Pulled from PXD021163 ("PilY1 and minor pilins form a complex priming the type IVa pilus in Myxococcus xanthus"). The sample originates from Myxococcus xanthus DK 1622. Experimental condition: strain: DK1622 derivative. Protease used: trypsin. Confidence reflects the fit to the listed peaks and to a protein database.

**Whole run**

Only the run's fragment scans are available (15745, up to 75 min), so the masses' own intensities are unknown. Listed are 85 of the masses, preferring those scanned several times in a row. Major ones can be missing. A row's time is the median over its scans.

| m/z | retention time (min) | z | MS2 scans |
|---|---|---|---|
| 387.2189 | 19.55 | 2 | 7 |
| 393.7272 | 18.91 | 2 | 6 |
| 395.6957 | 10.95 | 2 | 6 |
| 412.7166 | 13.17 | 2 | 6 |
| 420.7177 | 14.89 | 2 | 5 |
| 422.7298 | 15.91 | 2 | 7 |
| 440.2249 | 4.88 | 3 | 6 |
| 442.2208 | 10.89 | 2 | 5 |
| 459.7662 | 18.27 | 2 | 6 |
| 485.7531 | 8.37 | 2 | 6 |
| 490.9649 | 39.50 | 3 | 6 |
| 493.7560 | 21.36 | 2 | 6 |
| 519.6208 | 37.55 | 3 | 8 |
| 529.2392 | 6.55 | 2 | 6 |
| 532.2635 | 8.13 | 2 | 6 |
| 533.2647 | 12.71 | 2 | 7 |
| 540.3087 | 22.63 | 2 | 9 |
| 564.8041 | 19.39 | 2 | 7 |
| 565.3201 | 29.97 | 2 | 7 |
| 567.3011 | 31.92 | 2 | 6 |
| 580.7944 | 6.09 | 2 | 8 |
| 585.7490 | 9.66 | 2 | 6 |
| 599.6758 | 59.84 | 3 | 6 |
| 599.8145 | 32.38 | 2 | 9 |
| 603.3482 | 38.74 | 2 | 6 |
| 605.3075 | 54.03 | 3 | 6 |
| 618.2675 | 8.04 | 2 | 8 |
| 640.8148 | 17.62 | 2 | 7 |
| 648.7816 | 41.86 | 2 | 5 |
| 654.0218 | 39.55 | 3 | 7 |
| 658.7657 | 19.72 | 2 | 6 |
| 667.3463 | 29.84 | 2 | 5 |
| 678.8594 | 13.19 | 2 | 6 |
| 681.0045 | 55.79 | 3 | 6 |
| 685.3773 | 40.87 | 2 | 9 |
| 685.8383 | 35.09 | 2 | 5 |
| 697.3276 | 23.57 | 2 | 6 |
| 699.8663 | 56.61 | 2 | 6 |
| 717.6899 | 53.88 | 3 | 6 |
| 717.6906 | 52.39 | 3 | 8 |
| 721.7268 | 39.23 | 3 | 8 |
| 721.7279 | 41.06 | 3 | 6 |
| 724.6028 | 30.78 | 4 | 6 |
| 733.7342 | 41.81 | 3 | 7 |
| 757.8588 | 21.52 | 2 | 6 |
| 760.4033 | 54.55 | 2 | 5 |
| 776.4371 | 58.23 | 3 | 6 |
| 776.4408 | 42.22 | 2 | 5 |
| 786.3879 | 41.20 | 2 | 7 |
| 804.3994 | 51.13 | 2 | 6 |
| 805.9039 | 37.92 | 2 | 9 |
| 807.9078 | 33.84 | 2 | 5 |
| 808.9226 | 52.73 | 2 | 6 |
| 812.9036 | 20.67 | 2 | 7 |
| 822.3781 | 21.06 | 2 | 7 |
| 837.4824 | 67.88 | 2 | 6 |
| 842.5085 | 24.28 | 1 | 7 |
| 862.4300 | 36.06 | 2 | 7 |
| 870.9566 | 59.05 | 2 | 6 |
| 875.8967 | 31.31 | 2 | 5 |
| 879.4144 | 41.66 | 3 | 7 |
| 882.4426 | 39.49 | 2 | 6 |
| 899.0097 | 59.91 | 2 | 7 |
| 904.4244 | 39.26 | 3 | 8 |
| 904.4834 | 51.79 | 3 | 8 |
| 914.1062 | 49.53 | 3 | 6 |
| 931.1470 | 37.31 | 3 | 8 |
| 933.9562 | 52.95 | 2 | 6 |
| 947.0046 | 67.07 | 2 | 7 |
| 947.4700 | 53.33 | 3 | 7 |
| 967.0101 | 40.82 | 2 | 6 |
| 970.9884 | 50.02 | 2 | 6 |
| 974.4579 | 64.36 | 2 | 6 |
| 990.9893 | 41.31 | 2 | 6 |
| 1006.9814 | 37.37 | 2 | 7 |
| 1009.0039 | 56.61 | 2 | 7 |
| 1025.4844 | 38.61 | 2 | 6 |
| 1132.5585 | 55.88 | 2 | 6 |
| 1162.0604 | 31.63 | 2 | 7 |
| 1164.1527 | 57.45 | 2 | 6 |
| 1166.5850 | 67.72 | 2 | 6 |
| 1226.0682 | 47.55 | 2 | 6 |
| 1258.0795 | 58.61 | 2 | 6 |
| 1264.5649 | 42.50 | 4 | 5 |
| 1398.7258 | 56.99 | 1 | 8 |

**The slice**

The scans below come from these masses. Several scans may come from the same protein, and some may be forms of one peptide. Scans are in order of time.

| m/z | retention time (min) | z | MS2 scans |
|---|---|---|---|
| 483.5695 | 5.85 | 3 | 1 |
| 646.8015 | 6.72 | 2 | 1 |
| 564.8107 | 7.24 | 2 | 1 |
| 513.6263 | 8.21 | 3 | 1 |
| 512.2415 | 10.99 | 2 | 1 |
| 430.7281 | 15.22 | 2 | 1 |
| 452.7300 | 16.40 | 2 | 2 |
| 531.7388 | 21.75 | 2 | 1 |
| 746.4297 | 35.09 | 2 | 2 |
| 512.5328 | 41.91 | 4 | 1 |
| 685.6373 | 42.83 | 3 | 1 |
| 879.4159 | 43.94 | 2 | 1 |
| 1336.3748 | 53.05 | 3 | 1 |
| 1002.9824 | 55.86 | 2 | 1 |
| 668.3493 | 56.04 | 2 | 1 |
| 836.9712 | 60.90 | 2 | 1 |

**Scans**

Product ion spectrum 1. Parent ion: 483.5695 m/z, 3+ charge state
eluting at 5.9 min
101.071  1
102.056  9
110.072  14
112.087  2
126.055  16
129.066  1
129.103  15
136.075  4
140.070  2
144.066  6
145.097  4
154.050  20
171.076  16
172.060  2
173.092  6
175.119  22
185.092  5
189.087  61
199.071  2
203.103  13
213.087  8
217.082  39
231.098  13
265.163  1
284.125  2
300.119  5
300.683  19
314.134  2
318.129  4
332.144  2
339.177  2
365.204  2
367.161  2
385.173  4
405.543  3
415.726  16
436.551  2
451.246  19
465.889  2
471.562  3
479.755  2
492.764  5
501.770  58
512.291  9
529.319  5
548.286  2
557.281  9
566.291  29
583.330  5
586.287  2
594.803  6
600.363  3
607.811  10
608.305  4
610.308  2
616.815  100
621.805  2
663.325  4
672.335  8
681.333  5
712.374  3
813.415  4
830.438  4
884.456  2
Ion assignments:
| m/z | ion |
|---|---|
| 175.119 | y1 |
| 529.319 | y4 |
| 265.163 | y4^2+ |
| 600.363 | y5 |
| 300.683 | y5^2+ |
| 365.204 | y6^2+ |
| 415.726 | y7^2+ |
| 451.246 | y8^2+ |
| 501.770 | y9^2+ |
| 566.291 | y10^2+ |
| 616.815 | y11^2+ |
| 681.333 | y12^2+ |
| 217.082 | b2 |
| 318.129 | b3 |
| 512.291 | y4-NH3 |
| 583.330 | y5-NH3 |
| 712.374 | y6-NH3 |
| 813.415 | y7-NH3 |
| 884.456 | y8-NH3 |
| 492.764 | y9-H2O^2+ |
| 557.281 | y10-H2O^2+ |
| 607.811 | y11-H2O^2+ |
| 608.305 | y11-NH3^2+ |
| 672.335 | y12-H2O^2+ |
| 199.071 | b2-H2O |
| 300.119 | b3-H2O |
| 189.087 | a2 |
| 145.097 | int(TA-CO) |
| 173.092 | int(TA) |
| 203.103 | int(ET-CO) |
| 213.087 | int(ET-H2O) |
| 231.098 | int(ET) |
| 314.134 | int(TET-H2O) |
| 332.144 | int(TET) |
| 102.056 | E immonium |
| 112.087 | R-NH3 immonium |
Ranked matches:
- SETETATEAPTRR, probability 0.99
Protein: Uncharacterized protein (MXAN_0656, Q1DEJ9)

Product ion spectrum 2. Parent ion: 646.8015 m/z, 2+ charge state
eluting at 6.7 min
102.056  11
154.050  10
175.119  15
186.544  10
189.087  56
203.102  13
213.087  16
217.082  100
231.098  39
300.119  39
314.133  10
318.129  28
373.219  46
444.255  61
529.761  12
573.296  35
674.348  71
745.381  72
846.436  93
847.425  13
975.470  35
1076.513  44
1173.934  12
Compared with scan 1, this peptide measures about 156.10 Da lighter. Recurring here: that scan's b2, b3 and y1. Moved by the same mass: that scan's y4 to 373.219 (y3 here), y5 to 444.255 (y4 here).
Ion assignments:
| m/z | ion |
|---|---|
| 175.119 | y1 |
| 373.219 | y3 |
| 444.255 | y4 |
| 573.296 | y5 |
| 674.348 | y6 |
| 745.381 | y7 |
| 846.436 | y8 |
| 975.470 | y9 |
| 1076.513 | y10 |
| 217.082 | b2 |
| 318.129 | b3 |
| 529.761 | y10-H2O^2+ |
| 300.119 | b3-H2O |
| 189.087 | a2 |
| 203.102 | int(ET-CO) |
| 213.087 | int(ET-H2O) |
| 231.098 | int(ET) |
| 102.056 | E immonium |
Ranked matches:
- SETETATEAPTR, probability 0.99
Protein: Uncharacterized protein (MXAN_0656, Q1DEJ9)

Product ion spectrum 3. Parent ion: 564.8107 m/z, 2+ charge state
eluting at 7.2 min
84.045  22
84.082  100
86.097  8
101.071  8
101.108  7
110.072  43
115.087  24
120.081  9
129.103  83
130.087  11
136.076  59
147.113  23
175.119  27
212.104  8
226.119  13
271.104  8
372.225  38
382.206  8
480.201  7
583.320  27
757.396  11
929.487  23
Ion assignments:
| m/z | ion |
|---|---|
| 147.113 | y1 |
| 372.225 | y3 |
| 583.320 | y5 |
| 929.487 | y8 |
| 757.396 | b7 |
| 129.103 | y1-H2O |
| 130.087 | y1-NH3 |
| 101.108 | a1 |
| 84.045 | Q-NH3 immonium |
| 84.082 | K-NH3 immonium |
| 101.071 | Q immonium |
| 120.081 | F immonium |
Ranked matches:
- KAAFQPNPQK, probability 0.90
Protein: Lipoprotein (MXAN_6185, Q1CZ57)

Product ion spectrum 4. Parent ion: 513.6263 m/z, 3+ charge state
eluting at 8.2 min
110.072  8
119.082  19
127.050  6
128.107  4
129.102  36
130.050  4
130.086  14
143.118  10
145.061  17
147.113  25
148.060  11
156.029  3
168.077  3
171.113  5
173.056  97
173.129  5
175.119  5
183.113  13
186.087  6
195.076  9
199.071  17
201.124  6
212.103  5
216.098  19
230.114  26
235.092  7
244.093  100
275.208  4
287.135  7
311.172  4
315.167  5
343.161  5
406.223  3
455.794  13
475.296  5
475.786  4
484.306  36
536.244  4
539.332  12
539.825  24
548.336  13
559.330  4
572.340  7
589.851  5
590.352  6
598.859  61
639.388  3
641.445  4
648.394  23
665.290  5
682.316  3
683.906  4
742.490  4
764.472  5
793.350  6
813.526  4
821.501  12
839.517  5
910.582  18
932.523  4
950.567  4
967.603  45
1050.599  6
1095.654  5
Ion assignments:
| m/z | ion |
|---|---|
| 147.113 | y1 |
| 275.208 | y2 |
| 641.445 | y5 |
| 742.490 | y6 |
| 813.526 | y7 |
| 910.582 | y8 |
| 455.794 | y8^2+ |
| 967.603 | y9 |
| 484.306 | y9^2+ |
| 1095.654 | y10 |
| 548.336 | y10^2+ |
| 598.859 | y11^2+ |
| 648.394 | y12^2+ |
| 683.906 | y13^2+ |
| 173.056 | b2 |
| 244.093 | b3 |
| 343.161 | b4 |
| 129.102 | y1-H2O |
| 130.086 | y1-NH3 |
| 475.296 | y9-H2O^2+ |
| 539.332 | y10-H2O^2+ |
| 539.825 | y10-NH3^2+ |
| 589.851 | y11-H2O^2+ |
| 639.388 | y12-H2O^2+ |
| 145.061 | a2 |
| 216.098 | a3 |
| 315.167 | a4 |
| 143.118 | int(AV-CO) |
| 171.113 | int(AV) |
| 173.129 | int(VT-CO) |
| 183.113 | int(VT-H2O) |
| 186.087 | int(QG) |
| 201.124 | int(VT) |
| 212.103 | int(TQ-H2O) |
| 230.114 | int(TQ) |
| 287.135 | int(TQG) |
| 590.352 | y11-H2O^2+ iso1 |
Ranked matches:
- DGAVTQGPATRPLKK, probability 0.99
Protein: Iron-sulfur cluster-binding protein, Rieske family (MXAN_7381, Q1CVT5)

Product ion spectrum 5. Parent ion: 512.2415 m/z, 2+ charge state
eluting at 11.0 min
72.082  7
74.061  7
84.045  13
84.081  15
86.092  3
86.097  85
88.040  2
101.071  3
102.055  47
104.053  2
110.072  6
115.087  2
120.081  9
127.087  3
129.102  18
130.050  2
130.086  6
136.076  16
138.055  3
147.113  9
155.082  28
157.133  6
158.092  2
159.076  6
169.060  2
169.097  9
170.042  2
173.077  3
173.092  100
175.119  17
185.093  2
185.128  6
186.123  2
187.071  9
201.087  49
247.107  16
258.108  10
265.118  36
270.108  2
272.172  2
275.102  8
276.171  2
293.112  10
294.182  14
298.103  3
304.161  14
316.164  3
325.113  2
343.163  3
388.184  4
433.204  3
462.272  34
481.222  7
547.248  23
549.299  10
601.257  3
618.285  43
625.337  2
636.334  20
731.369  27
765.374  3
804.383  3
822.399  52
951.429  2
Ion assignments:
| m/z | ion |
|---|---|
| 175.119 | y1 |
| 304.161 | y2 |
| 433.204 | y3 |
| 547.248 | y4 |
| 618.285 | y5 |
| 731.369 | y6 |
| 293.112 | b2 |
| 158.092 | y1-NH3 |
| 601.257 | y5-NH3 |
| 275.102 | b2-H2O |
| 388.184 | b3-H2O |
| 102.055 | a1 |
| 265.118 | a2 |
| 84.045 | E-H2O immonium |
| 86.097 | L/I immonium |
| 136.076 | Y immonium |
Ranked matches:
- EYLANEER, probability 0.99
Protein: DUF507 domain-containing protein (MXAN_2634, Q1D920)

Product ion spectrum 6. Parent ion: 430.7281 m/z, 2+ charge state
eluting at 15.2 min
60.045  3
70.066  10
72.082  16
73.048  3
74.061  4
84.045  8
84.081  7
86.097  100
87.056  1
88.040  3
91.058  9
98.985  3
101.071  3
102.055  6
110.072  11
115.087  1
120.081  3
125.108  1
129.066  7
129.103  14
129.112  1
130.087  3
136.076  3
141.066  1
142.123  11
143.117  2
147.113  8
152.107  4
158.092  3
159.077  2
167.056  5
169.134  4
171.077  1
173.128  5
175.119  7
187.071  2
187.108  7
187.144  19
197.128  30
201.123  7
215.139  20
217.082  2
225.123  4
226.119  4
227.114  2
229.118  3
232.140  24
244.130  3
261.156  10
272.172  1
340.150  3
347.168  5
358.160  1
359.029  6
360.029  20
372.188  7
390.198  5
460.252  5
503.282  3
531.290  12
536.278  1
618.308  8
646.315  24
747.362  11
Ion assignments:
| m/z | ion |
|---|---|
| 175.119 | y1 |
| 232.140 | y2 |
| 347.168 | y3 |
| 460.252 | y4 |
| 531.290 | y5 |
| 646.315 | y6 |
| 747.362 | y7 |
| 215.139 | b2 |
| 158.092 | y1-NH3 |
| 197.128 | b2-H2O |
| 187.144 | a2 |
| 159.077 | int(DA-CO) |
| 187.071 | int(DA) |
| 201.123 | int(LD-CO) |
| 217.082 | int(TD) |
| 229.118 | int(LD) |
| 74.061 | T immonium |
| 86.097 | L/I immonium |
| 88.040 | D immonium |
Ranked matches:
- LTDALDGR, probability 0.99
Protein: Lipoprotein signal peptidase (lspA, Q1DFD1)

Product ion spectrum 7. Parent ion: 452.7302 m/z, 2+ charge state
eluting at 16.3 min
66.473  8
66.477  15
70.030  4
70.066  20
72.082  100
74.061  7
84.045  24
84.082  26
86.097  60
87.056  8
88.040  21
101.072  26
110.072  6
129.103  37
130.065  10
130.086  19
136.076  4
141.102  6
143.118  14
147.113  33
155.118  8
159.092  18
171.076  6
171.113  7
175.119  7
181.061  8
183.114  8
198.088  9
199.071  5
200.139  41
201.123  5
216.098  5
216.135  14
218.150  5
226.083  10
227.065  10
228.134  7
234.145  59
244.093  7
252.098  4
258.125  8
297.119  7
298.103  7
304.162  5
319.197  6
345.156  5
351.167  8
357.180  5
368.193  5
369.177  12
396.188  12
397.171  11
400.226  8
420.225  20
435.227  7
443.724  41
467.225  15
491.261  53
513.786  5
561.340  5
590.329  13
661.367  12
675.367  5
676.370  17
Ion assignments:
| m/z | ion |
|---|---|
| 147.113 | y1 |
| 234.145 | y2 |
| 420.225 | y3 |
| 491.261 | y4 |
| 590.329 | y5 |
| 661.367 | y6 |
| 244.093 | b2 |
| 129.103 | y1-H2O |
| 130.086 | y1-NH3 |
| 216.135 | y2-H2O |
| 226.083 | b2-H2O |
| 227.065 | b2-NH3 |
| 297.119 | b3-H2O |
| 298.103 | b3-NH3 |
| 396.188 | b4-H2O |
| 397.171 | b4-NH3 |
| 467.225 | b5-H2O |
| 101.072 | a1 |
| 216.098 | a2 |
| 443.724 | parent-H2O^2+ |
| 143.118 | int(AV-CO) |
| 171.113 | int(AV) |
| 258.125 | int(AW) |
| 345.156 | int(AWS) |
| 357.180 | int(DAVA) |
| 72.082 | V immonium |
| 84.045 | Q-NH3 immonium |
| 84.082 | K-NH3 immonium |
| 88.040 | D immonium |
| 159.092 | W immonium |
Ranked matches:
- QDAVAWSK, probability 0.99
Protein: DUF4440 domain-containing protein (MXAN_4269, Q1D4H9)

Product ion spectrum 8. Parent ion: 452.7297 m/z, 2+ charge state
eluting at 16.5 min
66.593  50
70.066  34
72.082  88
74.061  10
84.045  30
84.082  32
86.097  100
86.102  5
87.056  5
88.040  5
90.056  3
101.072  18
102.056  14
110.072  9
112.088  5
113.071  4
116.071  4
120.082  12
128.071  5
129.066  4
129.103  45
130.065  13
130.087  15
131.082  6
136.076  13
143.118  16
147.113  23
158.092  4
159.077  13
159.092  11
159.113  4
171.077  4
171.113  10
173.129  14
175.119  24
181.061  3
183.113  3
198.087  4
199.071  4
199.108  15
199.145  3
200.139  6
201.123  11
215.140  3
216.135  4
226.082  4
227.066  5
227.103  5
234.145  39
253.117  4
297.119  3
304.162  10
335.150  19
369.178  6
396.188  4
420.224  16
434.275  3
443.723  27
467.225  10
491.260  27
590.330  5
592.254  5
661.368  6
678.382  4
Same precursor as scan 7 and at about the same time. Recurring here: scan 7's y1, y2, y3, y4, y5 and y6.
Ion assignments:
| m/z | ion |
|---|---|
| 147.113 | y1 |
| 234.145 | y2 |
| 420.224 | y3 |
| 491.260 | y4 |
| 590.330 | y5 |
| 661.368 | y6 |
| 129.103 | y1-H2O |
| 130.087 | y1-NH3 |
| 216.135 | y2-H2O |
| 226.082 | b2-H2O |
| 227.066 | b2-NH3 |
| 297.119 | b3-H2O |
| 396.188 | b4-H2O |
| 467.225 | b5-H2O |
| 101.072 | a1 |
| 443.723 | parent-H2O^2+ |
| 72.082 | V immonium |
| 84.045 | Q-NH3 immonium |
| 84.082 | K-NH3 immonium |
| 88.040 | D immonium |
| 159.092 | W immonium |
Ranked matches:
- QDAVAWSK, probability 0.99
Protein: DUF4440 domain-containing protein (MXAN_4269, Q1D4H9)

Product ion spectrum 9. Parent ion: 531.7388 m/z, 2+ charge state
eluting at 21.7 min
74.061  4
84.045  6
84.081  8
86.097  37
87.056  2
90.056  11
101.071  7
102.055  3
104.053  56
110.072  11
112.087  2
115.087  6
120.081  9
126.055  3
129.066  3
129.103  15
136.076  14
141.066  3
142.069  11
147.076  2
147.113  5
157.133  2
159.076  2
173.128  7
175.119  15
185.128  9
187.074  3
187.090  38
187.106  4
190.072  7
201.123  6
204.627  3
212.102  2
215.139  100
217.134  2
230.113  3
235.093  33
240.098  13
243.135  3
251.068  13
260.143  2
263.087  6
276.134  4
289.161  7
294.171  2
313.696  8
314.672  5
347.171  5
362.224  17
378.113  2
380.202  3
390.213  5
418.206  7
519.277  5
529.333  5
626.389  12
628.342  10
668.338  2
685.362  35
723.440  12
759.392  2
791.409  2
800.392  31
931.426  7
Ion assignments:
| m/z | ion |
|---|---|
| 175.119 | y1 |
| 289.161 | y2 |
| 418.206 | y3 |
| 628.342 | y5 |
| 314.672 | y5^2+ |
| 685.362 | y6 |
| 800.392 | y7 |
| 931.426 | y8 |
| 263.087 | b2 |
| 378.113 | b3 |
| 668.338 | y6-NH3 |
| 235.093 | a2 |
| 84.045 | E-H2O immonium |
| 86.097 | L/I immonium |
| 87.056 | N immonium |
| 102.055 | E immonium |
| 104.053 | M immonium |
| 112.087 | R-NH3 immonium |
Ranked matches:
- MMDGPLENR, probability 0.99
Protein: Uncharacterized protein (MXAN_0656, Q1DEJ9)

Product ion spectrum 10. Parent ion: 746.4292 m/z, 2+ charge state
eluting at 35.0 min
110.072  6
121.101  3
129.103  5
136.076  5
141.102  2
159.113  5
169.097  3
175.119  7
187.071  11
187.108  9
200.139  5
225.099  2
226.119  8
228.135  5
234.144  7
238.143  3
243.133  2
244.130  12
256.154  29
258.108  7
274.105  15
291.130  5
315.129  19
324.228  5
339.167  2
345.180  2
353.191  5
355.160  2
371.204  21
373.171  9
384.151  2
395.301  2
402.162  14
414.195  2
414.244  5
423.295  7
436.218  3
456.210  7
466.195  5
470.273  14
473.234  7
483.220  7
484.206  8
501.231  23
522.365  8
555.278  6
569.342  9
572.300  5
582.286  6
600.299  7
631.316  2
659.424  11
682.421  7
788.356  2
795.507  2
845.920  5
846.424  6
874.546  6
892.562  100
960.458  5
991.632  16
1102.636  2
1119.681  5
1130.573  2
Ion assignments:
| m/z | ion |
|---|---|
| 234.144 | y2 |
| 371.204 | y3 |
| 470.273 | y4 |
| 569.342 | y5 |
| 682.421 | y6 |
| 795.507 | y7 |
| 892.562 | y8 |
| 991.632 | y9 |
| 1119.681 | y10 |
| 187.108 | b2 |
| 244.130 | b3 |
| 373.171 | b4 |
| 501.231 | b5 |
| 600.299 | b6 |
| 129.103 | y1-H2O |
| 353.191 | y3-H2O |
| 874.546 | y8-H2O |
| 169.097 | b2-H2O |
| 226.119 | b3-H2O |
| 355.160 | b4-H2O |
| 483.220 | b5-H2O |
| 484.206 | b5-NH3 |
| 582.286 | b6-H2O |
| 159.113 | a2 |
| 345.180 | a4 |
| 473.234 | a5 |
| 187.071 | int(GE) |
| 200.139 | int(QV-CO) |
| 225.099 | int(HS) |
| 228.135 | int(QV) |
| 258.108 | int(EQ) |
| 274.105 | int(SGE) |
| 315.129 | int(GEQ) |
| 324.228 | int(PLL) |
| 402.162 | int(SGEQ) |
| 423.295 | int(VPLL) |
| 522.365 | int(PLLVV) |
| 659.424 | int(PLLVVH) |
| 110.072 | H immonium |
Ranked matches:
- VSGEQVPLLVVHSK, probability 0.99
Protein: Iron-sulfur cluster-binding protein, Rieske family (MXAN_7381, Q1CVT5)

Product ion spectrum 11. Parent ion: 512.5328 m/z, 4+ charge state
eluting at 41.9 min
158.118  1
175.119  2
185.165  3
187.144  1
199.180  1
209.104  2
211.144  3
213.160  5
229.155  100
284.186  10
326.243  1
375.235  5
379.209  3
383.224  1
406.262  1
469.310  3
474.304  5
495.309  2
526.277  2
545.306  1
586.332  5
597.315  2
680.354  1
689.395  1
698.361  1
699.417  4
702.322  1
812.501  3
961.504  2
Ion assignments:
| m/z | ion |
|---|---|
| 175.119 | y1 |
| 375.235 | y3 |
| 474.304 | y4 |
| 689.395 | y6 |
| 961.504 | y9 |
| 545.306 | y10^2+ |
| 209.104 | b2 |
| 379.209 | b4 |
| 526.277 | b5 |
| 597.315 | b6 |
| 698.361 | b7 |
| 680.354 | b7-H2O |
Ranked matches:
- HAGIFATIFKGSQSQVTVR, probability 0.99
Protein: DUF4440 domain-containing protein (MXAN_4269, Q1D4H9)
Looks chimeric with: VLILGSGPIR/2 at m/z 512.83, with b2 213.160, b3 326.243, y6 586.332, y7 699.417, y8 812.501

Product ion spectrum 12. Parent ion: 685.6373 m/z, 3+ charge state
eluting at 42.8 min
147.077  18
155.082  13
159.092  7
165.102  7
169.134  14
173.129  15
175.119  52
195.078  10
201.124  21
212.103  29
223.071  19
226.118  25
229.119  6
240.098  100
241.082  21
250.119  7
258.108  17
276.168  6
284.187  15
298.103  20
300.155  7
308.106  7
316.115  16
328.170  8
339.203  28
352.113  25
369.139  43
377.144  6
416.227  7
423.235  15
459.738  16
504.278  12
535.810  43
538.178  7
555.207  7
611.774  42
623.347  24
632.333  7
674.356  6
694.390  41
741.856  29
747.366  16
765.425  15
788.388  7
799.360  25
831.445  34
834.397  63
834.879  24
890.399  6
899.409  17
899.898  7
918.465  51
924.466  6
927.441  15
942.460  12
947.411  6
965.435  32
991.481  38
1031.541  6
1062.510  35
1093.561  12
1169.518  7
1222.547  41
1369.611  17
Ion assignments:
| m/z | ion |
|---|---|
| 175.119 | y1 |
| 276.168 | y2 |
| 423.235 | y3 |
| 623.347 | y5 |
| 694.390 | y6 |
| 831.445 | y7 |
| 416.227 | y7^2+ |
| 991.481 | y8 |
| 1062.510 | y9 |
| 1222.547 | y10 |
| 611.774 | y10^2+ |
| 1369.611 | y11 |
| 741.856 | y12^2+ |
| 799.360 | y13^2+ |
| 834.879 | y14^2+ |
| 899.409 | y15^2+ |
| 258.108 | b2 |
| 890.399 | y15-H2O^2+ |
| 240.098 | b2-H2O |
| 241.082 | b2-NH3 |
| 369.139 | b3-H2O |
| 555.207 | b5-H2O |
| 173.129 | int(SI-CO) |
| 201.124 | int(SI) |
| 229.119 | int(DL) |
| 298.103 | int(EAD-H2O) |
| 300.155 | int(ADL) |
| 308.106 | int(FC(cam)) |
| 316.115 | int(EAD) |
Ranked matches:
- EQEADLFC(cam)AC(cam)HASIFTR, probability 0.99
Protein: Iron-sulfur cluster-binding protein, Rieske family (MXAN_7381, Q1CVT5)

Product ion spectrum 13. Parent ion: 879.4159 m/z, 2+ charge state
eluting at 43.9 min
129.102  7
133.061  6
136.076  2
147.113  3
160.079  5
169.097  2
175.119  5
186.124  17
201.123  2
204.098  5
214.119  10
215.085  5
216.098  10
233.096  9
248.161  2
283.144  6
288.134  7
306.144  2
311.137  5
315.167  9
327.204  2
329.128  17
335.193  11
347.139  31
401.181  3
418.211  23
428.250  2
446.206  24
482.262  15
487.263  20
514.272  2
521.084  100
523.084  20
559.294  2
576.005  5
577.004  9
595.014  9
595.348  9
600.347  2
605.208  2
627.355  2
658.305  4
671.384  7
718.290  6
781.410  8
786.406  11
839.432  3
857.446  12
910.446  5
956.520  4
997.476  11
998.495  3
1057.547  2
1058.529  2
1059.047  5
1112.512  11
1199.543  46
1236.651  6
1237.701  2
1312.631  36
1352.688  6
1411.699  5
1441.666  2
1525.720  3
Ion assignments:
| m/z | ion |
|---|---|
| 147.113 | y1 |
| 248.161 | y2 |
| 335.193 | y3 |
| 482.262 | y4 |
| 595.348 | y5 |
| 781.410 | y7 |
| 910.446 | y8 |
| 997.476 | y9 |
| 1112.512 | y10 |
| 1199.543 | y11 |
| 1312.631 | y12 |
| 1411.699 | y13 |
| 233.096 | b2 |
| 347.139 | b3 |
| 446.206 | b4 |
| 559.294 | b5 |
| 129.102 | y1-H2O |
| 215.085 | b2-H2O |
| 329.128 | b3-H2O |
| 418.211 | a4 |
| 186.124 | int(NV-CO) |
| 201.123 | int(IS) |
| 214.119 | int(NV) |
| 216.098 | int(TN) |
| 315.167 | int(TNV) |
| 327.204 | int(NVI) |
| 428.250 | int(TNVI) |
Ranked matches:
- MTNVISDSEGEIFSTK, probability 0.99
Protein: Lipoprotein (MXAN_6185, Q1CZ57)

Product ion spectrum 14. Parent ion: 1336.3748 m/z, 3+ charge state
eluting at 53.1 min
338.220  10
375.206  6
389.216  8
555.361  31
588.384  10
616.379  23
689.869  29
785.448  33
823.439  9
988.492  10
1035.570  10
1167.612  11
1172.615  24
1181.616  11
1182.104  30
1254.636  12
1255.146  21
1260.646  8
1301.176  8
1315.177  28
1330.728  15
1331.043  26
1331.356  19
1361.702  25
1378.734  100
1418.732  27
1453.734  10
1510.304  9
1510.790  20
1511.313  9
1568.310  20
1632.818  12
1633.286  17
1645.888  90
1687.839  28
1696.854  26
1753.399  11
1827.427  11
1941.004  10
Ion assignments:
| m/z | ion |
|---|---|
| 555.361 | y5 |
| 785.448 | y7 |
| 1378.734 | y13 |
| 689.869 | y13^2+ |
| 1645.888 | y16 |
| 823.439 | y16^2+ |
| 1941.004 | y19 |
| 1254.636 | y24^2+ |
| 1361.702 | y26^2+ |
| 1453.734 | y28^2+ |
| 1510.304 | y29^2+ |
| 1260.646 | y35^3+ |
| 616.379 | b5 |
| 988.492 | b8 |
| 1172.615 | b10 |
| 1181.616 | b21^2+ |
| 1315.177 | b24^2+ |
| 1167.612 | y11-NH3 |
| 1687.839 | y32-NH3^2+ |
| 338.220 | b3-H2O |
| 588.384 | a5 |
| 389.216 | int(QFI) |
| 1255.146 | y24^2+ iso1 |
Ranked matches:
- KVQFIQEDLAIVDTTHEVTGHPGLPPGVQDTEPGLLR, probability 0.90
Protein: DUF4440 domain-containing protein (MXAN_4269, Q1D4H9)

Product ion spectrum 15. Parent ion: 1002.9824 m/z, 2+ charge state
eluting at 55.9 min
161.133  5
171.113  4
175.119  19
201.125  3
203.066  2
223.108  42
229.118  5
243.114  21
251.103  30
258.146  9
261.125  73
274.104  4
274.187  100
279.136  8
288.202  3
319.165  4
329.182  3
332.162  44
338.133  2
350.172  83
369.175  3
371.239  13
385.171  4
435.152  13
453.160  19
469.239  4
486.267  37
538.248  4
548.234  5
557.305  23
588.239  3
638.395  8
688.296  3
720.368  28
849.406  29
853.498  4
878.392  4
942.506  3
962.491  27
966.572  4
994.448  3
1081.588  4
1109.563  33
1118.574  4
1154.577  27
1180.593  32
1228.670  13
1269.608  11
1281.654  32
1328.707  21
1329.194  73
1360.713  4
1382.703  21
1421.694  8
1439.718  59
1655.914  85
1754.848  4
Ion assignments:
| m/z | ion |
|---|---|
| 175.119 | y1 |
| 274.187 | y2 |
| 486.267 | y4 |
| 557.305 | y5 |
| 720.368 | y6 |
| 849.406 | y7 |
| 962.491 | y8 |
| 1109.563 | y9 |
| 1180.593 | y10 |
| 1281.654 | y11 |
| 1382.703 | y12 |
| 1439.718 | y13 |
| 1754.848 | y16 |
| 251.103 | b2 |
| 338.133 | b3 |
| 453.160 | b4 |
| 469.239 | y4-NH3 |
| 1421.694 | y13-H2O |
| 435.152 | b4-H2O |
| 548.234 | b5-H2O |
| 878.392 | b9-H2O |
| 223.108 | a2 |
| 171.113 | int(LG) |
| 201.125 | int(DL-CO) |
| 203.066 | int(SD) |
| 229.118 | int(DL) |
| 332.162 | int(YAP) |
Ranked matches:
- SYSDLGTTAFLEYAPDVR, probability 0.99
Protein: Uncharacterized protein (MXAN_1242, Q1DCX2)
Looks chimeric with: TGDMGYLDPDGYLYITGR/2 at m/z 1003.96, with b3 274.104, y8 942.506, y10 1154.577, y11 1269.608

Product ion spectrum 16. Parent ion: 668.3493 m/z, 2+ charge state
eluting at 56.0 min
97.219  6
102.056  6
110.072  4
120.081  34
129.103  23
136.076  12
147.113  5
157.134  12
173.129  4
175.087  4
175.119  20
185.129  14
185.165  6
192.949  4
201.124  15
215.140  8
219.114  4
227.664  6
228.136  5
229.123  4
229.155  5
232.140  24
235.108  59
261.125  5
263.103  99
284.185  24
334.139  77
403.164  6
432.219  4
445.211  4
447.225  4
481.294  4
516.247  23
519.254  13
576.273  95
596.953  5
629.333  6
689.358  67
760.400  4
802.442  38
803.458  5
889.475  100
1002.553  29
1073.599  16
Ion assignments:
| m/z | ion |
|---|---|
| 175.119 | y1 |
| 232.140 | y2 |
| 432.219 | y4 |
| 519.254 | y5 |
| 576.273 | y6 |
| 689.358 | y7 |
| 802.442 | y8 |
| 889.475 | y9 |
| 1002.553 | y10 |
| 1073.599 | y11 |
| 263.103 | b2 |
| 334.139 | b3 |
| 447.225 | b4 |
| 516.247 | b5-H2O |
| 629.333 | b6-H2O |
| 235.108 | a2 |
| 157.134 | int(AL-CO) |
| 173.129 | int(LS-CO) |
| 185.129 | int(AL) |
| 201.124 | int(LS) |
| 219.114 | int(FA) |
| 102.056 | E immonium |
| 120.081 | F immonium |
Ranked matches:
- DFALSLLGSAEGR, probability 0.99
Protein: Uncharacterized protein (MXAN_1242, Q1DCX2)

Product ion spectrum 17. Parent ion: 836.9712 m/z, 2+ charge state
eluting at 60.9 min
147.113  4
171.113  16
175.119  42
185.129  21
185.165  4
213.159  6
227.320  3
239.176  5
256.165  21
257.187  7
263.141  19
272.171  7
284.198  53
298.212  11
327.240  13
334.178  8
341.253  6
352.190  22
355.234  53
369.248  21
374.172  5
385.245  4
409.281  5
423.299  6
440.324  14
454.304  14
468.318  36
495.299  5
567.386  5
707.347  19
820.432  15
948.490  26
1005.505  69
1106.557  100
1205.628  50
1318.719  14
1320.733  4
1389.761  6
Ion assignments:
| m/z | ion |
|---|---|
| 175.119 | y1 |
| 707.347 | y6 |
| 820.432 | y7 |
| 948.490 | y9 |
| 1005.505 | y10 |
| 1106.557 | y11 |
| 1205.628 | y12 |
| 1318.719 | y13 |
| 1389.761 | y14 |
| 171.113 | b2 |
| 284.198 | b3 |
| 355.234 | b4 |
| 468.318 | b5 |
| 567.386 | b6 |
| 327.240 | a4 |
| 440.324 | a5 |
| 185.129 | int(AL) |
| 185.165 | int(LV-CO) |
| 213.159 | int(LV) |
| 256.165 | int(ALA) |
| 298.212 | int(LAL) |
| 369.248 | int(ALAL) |
| 385.245 | int(ALVT) |
Ranked matches:
- VALALVTGGALGNFVDR, probability 0.99
Protein: Lipoprotein signal peptidase (lspA, Q1DFD1)

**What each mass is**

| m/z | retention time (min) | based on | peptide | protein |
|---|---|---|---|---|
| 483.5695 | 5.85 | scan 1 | SETETATEAPTRR | Uncharacterized protein (Q1DEJ9) |
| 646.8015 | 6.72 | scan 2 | SETETATEAPTR | Uncharacterized protein (Q1DEJ9) |
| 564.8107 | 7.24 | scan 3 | KAAFQPNPQK | Lipoprotein (Q1CZ57) |
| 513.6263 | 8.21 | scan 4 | DGAVTQGPATRPLKK | Iron-sulfur cluster-binding protein, Rieske family (Q1CVT5) |
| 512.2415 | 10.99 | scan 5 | EYLANEER | DUF507 domain-containing protein (Q1D920) |
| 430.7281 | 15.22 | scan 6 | LTDALDGR | lspA |
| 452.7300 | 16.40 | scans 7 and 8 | QDAVAWSK | DUF4440 domain-containing protein (Q1D4H9) |
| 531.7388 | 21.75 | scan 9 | MMDGPLENR | Uncharacterized protein (Q1DEJ9) |
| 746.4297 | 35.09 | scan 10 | VSGEQVPLLVVHSK | Iron-sulfur cluster-binding protein, Rieske family (Q1CVT5) |
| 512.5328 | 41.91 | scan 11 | HAGIFATIFKGSQSQVTVR | DUF4440 domain-containing protein (Q1D4H9) |
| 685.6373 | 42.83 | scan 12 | EQEADLFC(cam)AC(cam)HASIFTR | Iron-sulfur cluster-binding protein, Rieske family (Q1CVT5) |
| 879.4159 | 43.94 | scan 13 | MTNVISDSEGEIFSTK | Lipoprotein (Q1CZ57) |
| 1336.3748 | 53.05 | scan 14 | KVQFIQEDLAIVDTTHEVTGHPGLPPGVQDTEPGLLR | DUF4440 domain-containing protein (Q1D4H9) |
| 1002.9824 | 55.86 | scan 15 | SYSDLGTTAFLEYAPDVR | Uncharacterized protein (Q1DCX2) |
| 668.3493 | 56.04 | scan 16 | DFALSLLGSAEGR | Uncharacterized protein (Q1DCX2) |
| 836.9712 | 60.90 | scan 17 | VALALVTGGALGNFVDR | lspA |

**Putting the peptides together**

- Scans 1, 2 and 9: 3 peptides of Uncharacterized protein (MXAN_0656, Q1DEJ9). These scans cover residues 121-133 and 253-261 of its 477 residues.
- Scans 3 and 13: 2 peptides of Lipoprotein (MXAN_6185, Q1CZ57). These scans cover residues 149-158 and 202-217 of its 274 residues.
- Scans 4, 10 and 12: 3 peptides of Iron-sulfur cluster-binding protein, Rieske family (MXAN_7381, Q1CVT5). These scans cover residues 69-82 and 225-256 of its 272 residues.
- Scans 6 and 17: 2 peptides of Lipoprotein signal peptidase (lspA, Q1DFD1). These scans cover residues 30-37 and 130-146 of its 198 residues.
- Scans 7, 8, 11 and 14: 3 peptides of DUF4440 domain-containing protein (MXAN_4269, Q1D4H9). These scans cover residues 47-54 and 80-135 of its 171 residues.
- Scans 15 and 16: 2 peptides of Uncharacterized protein (MXAN_1242, Q1DCX2). These scans cover residues 75-87 and 148-165 of its 373 residues.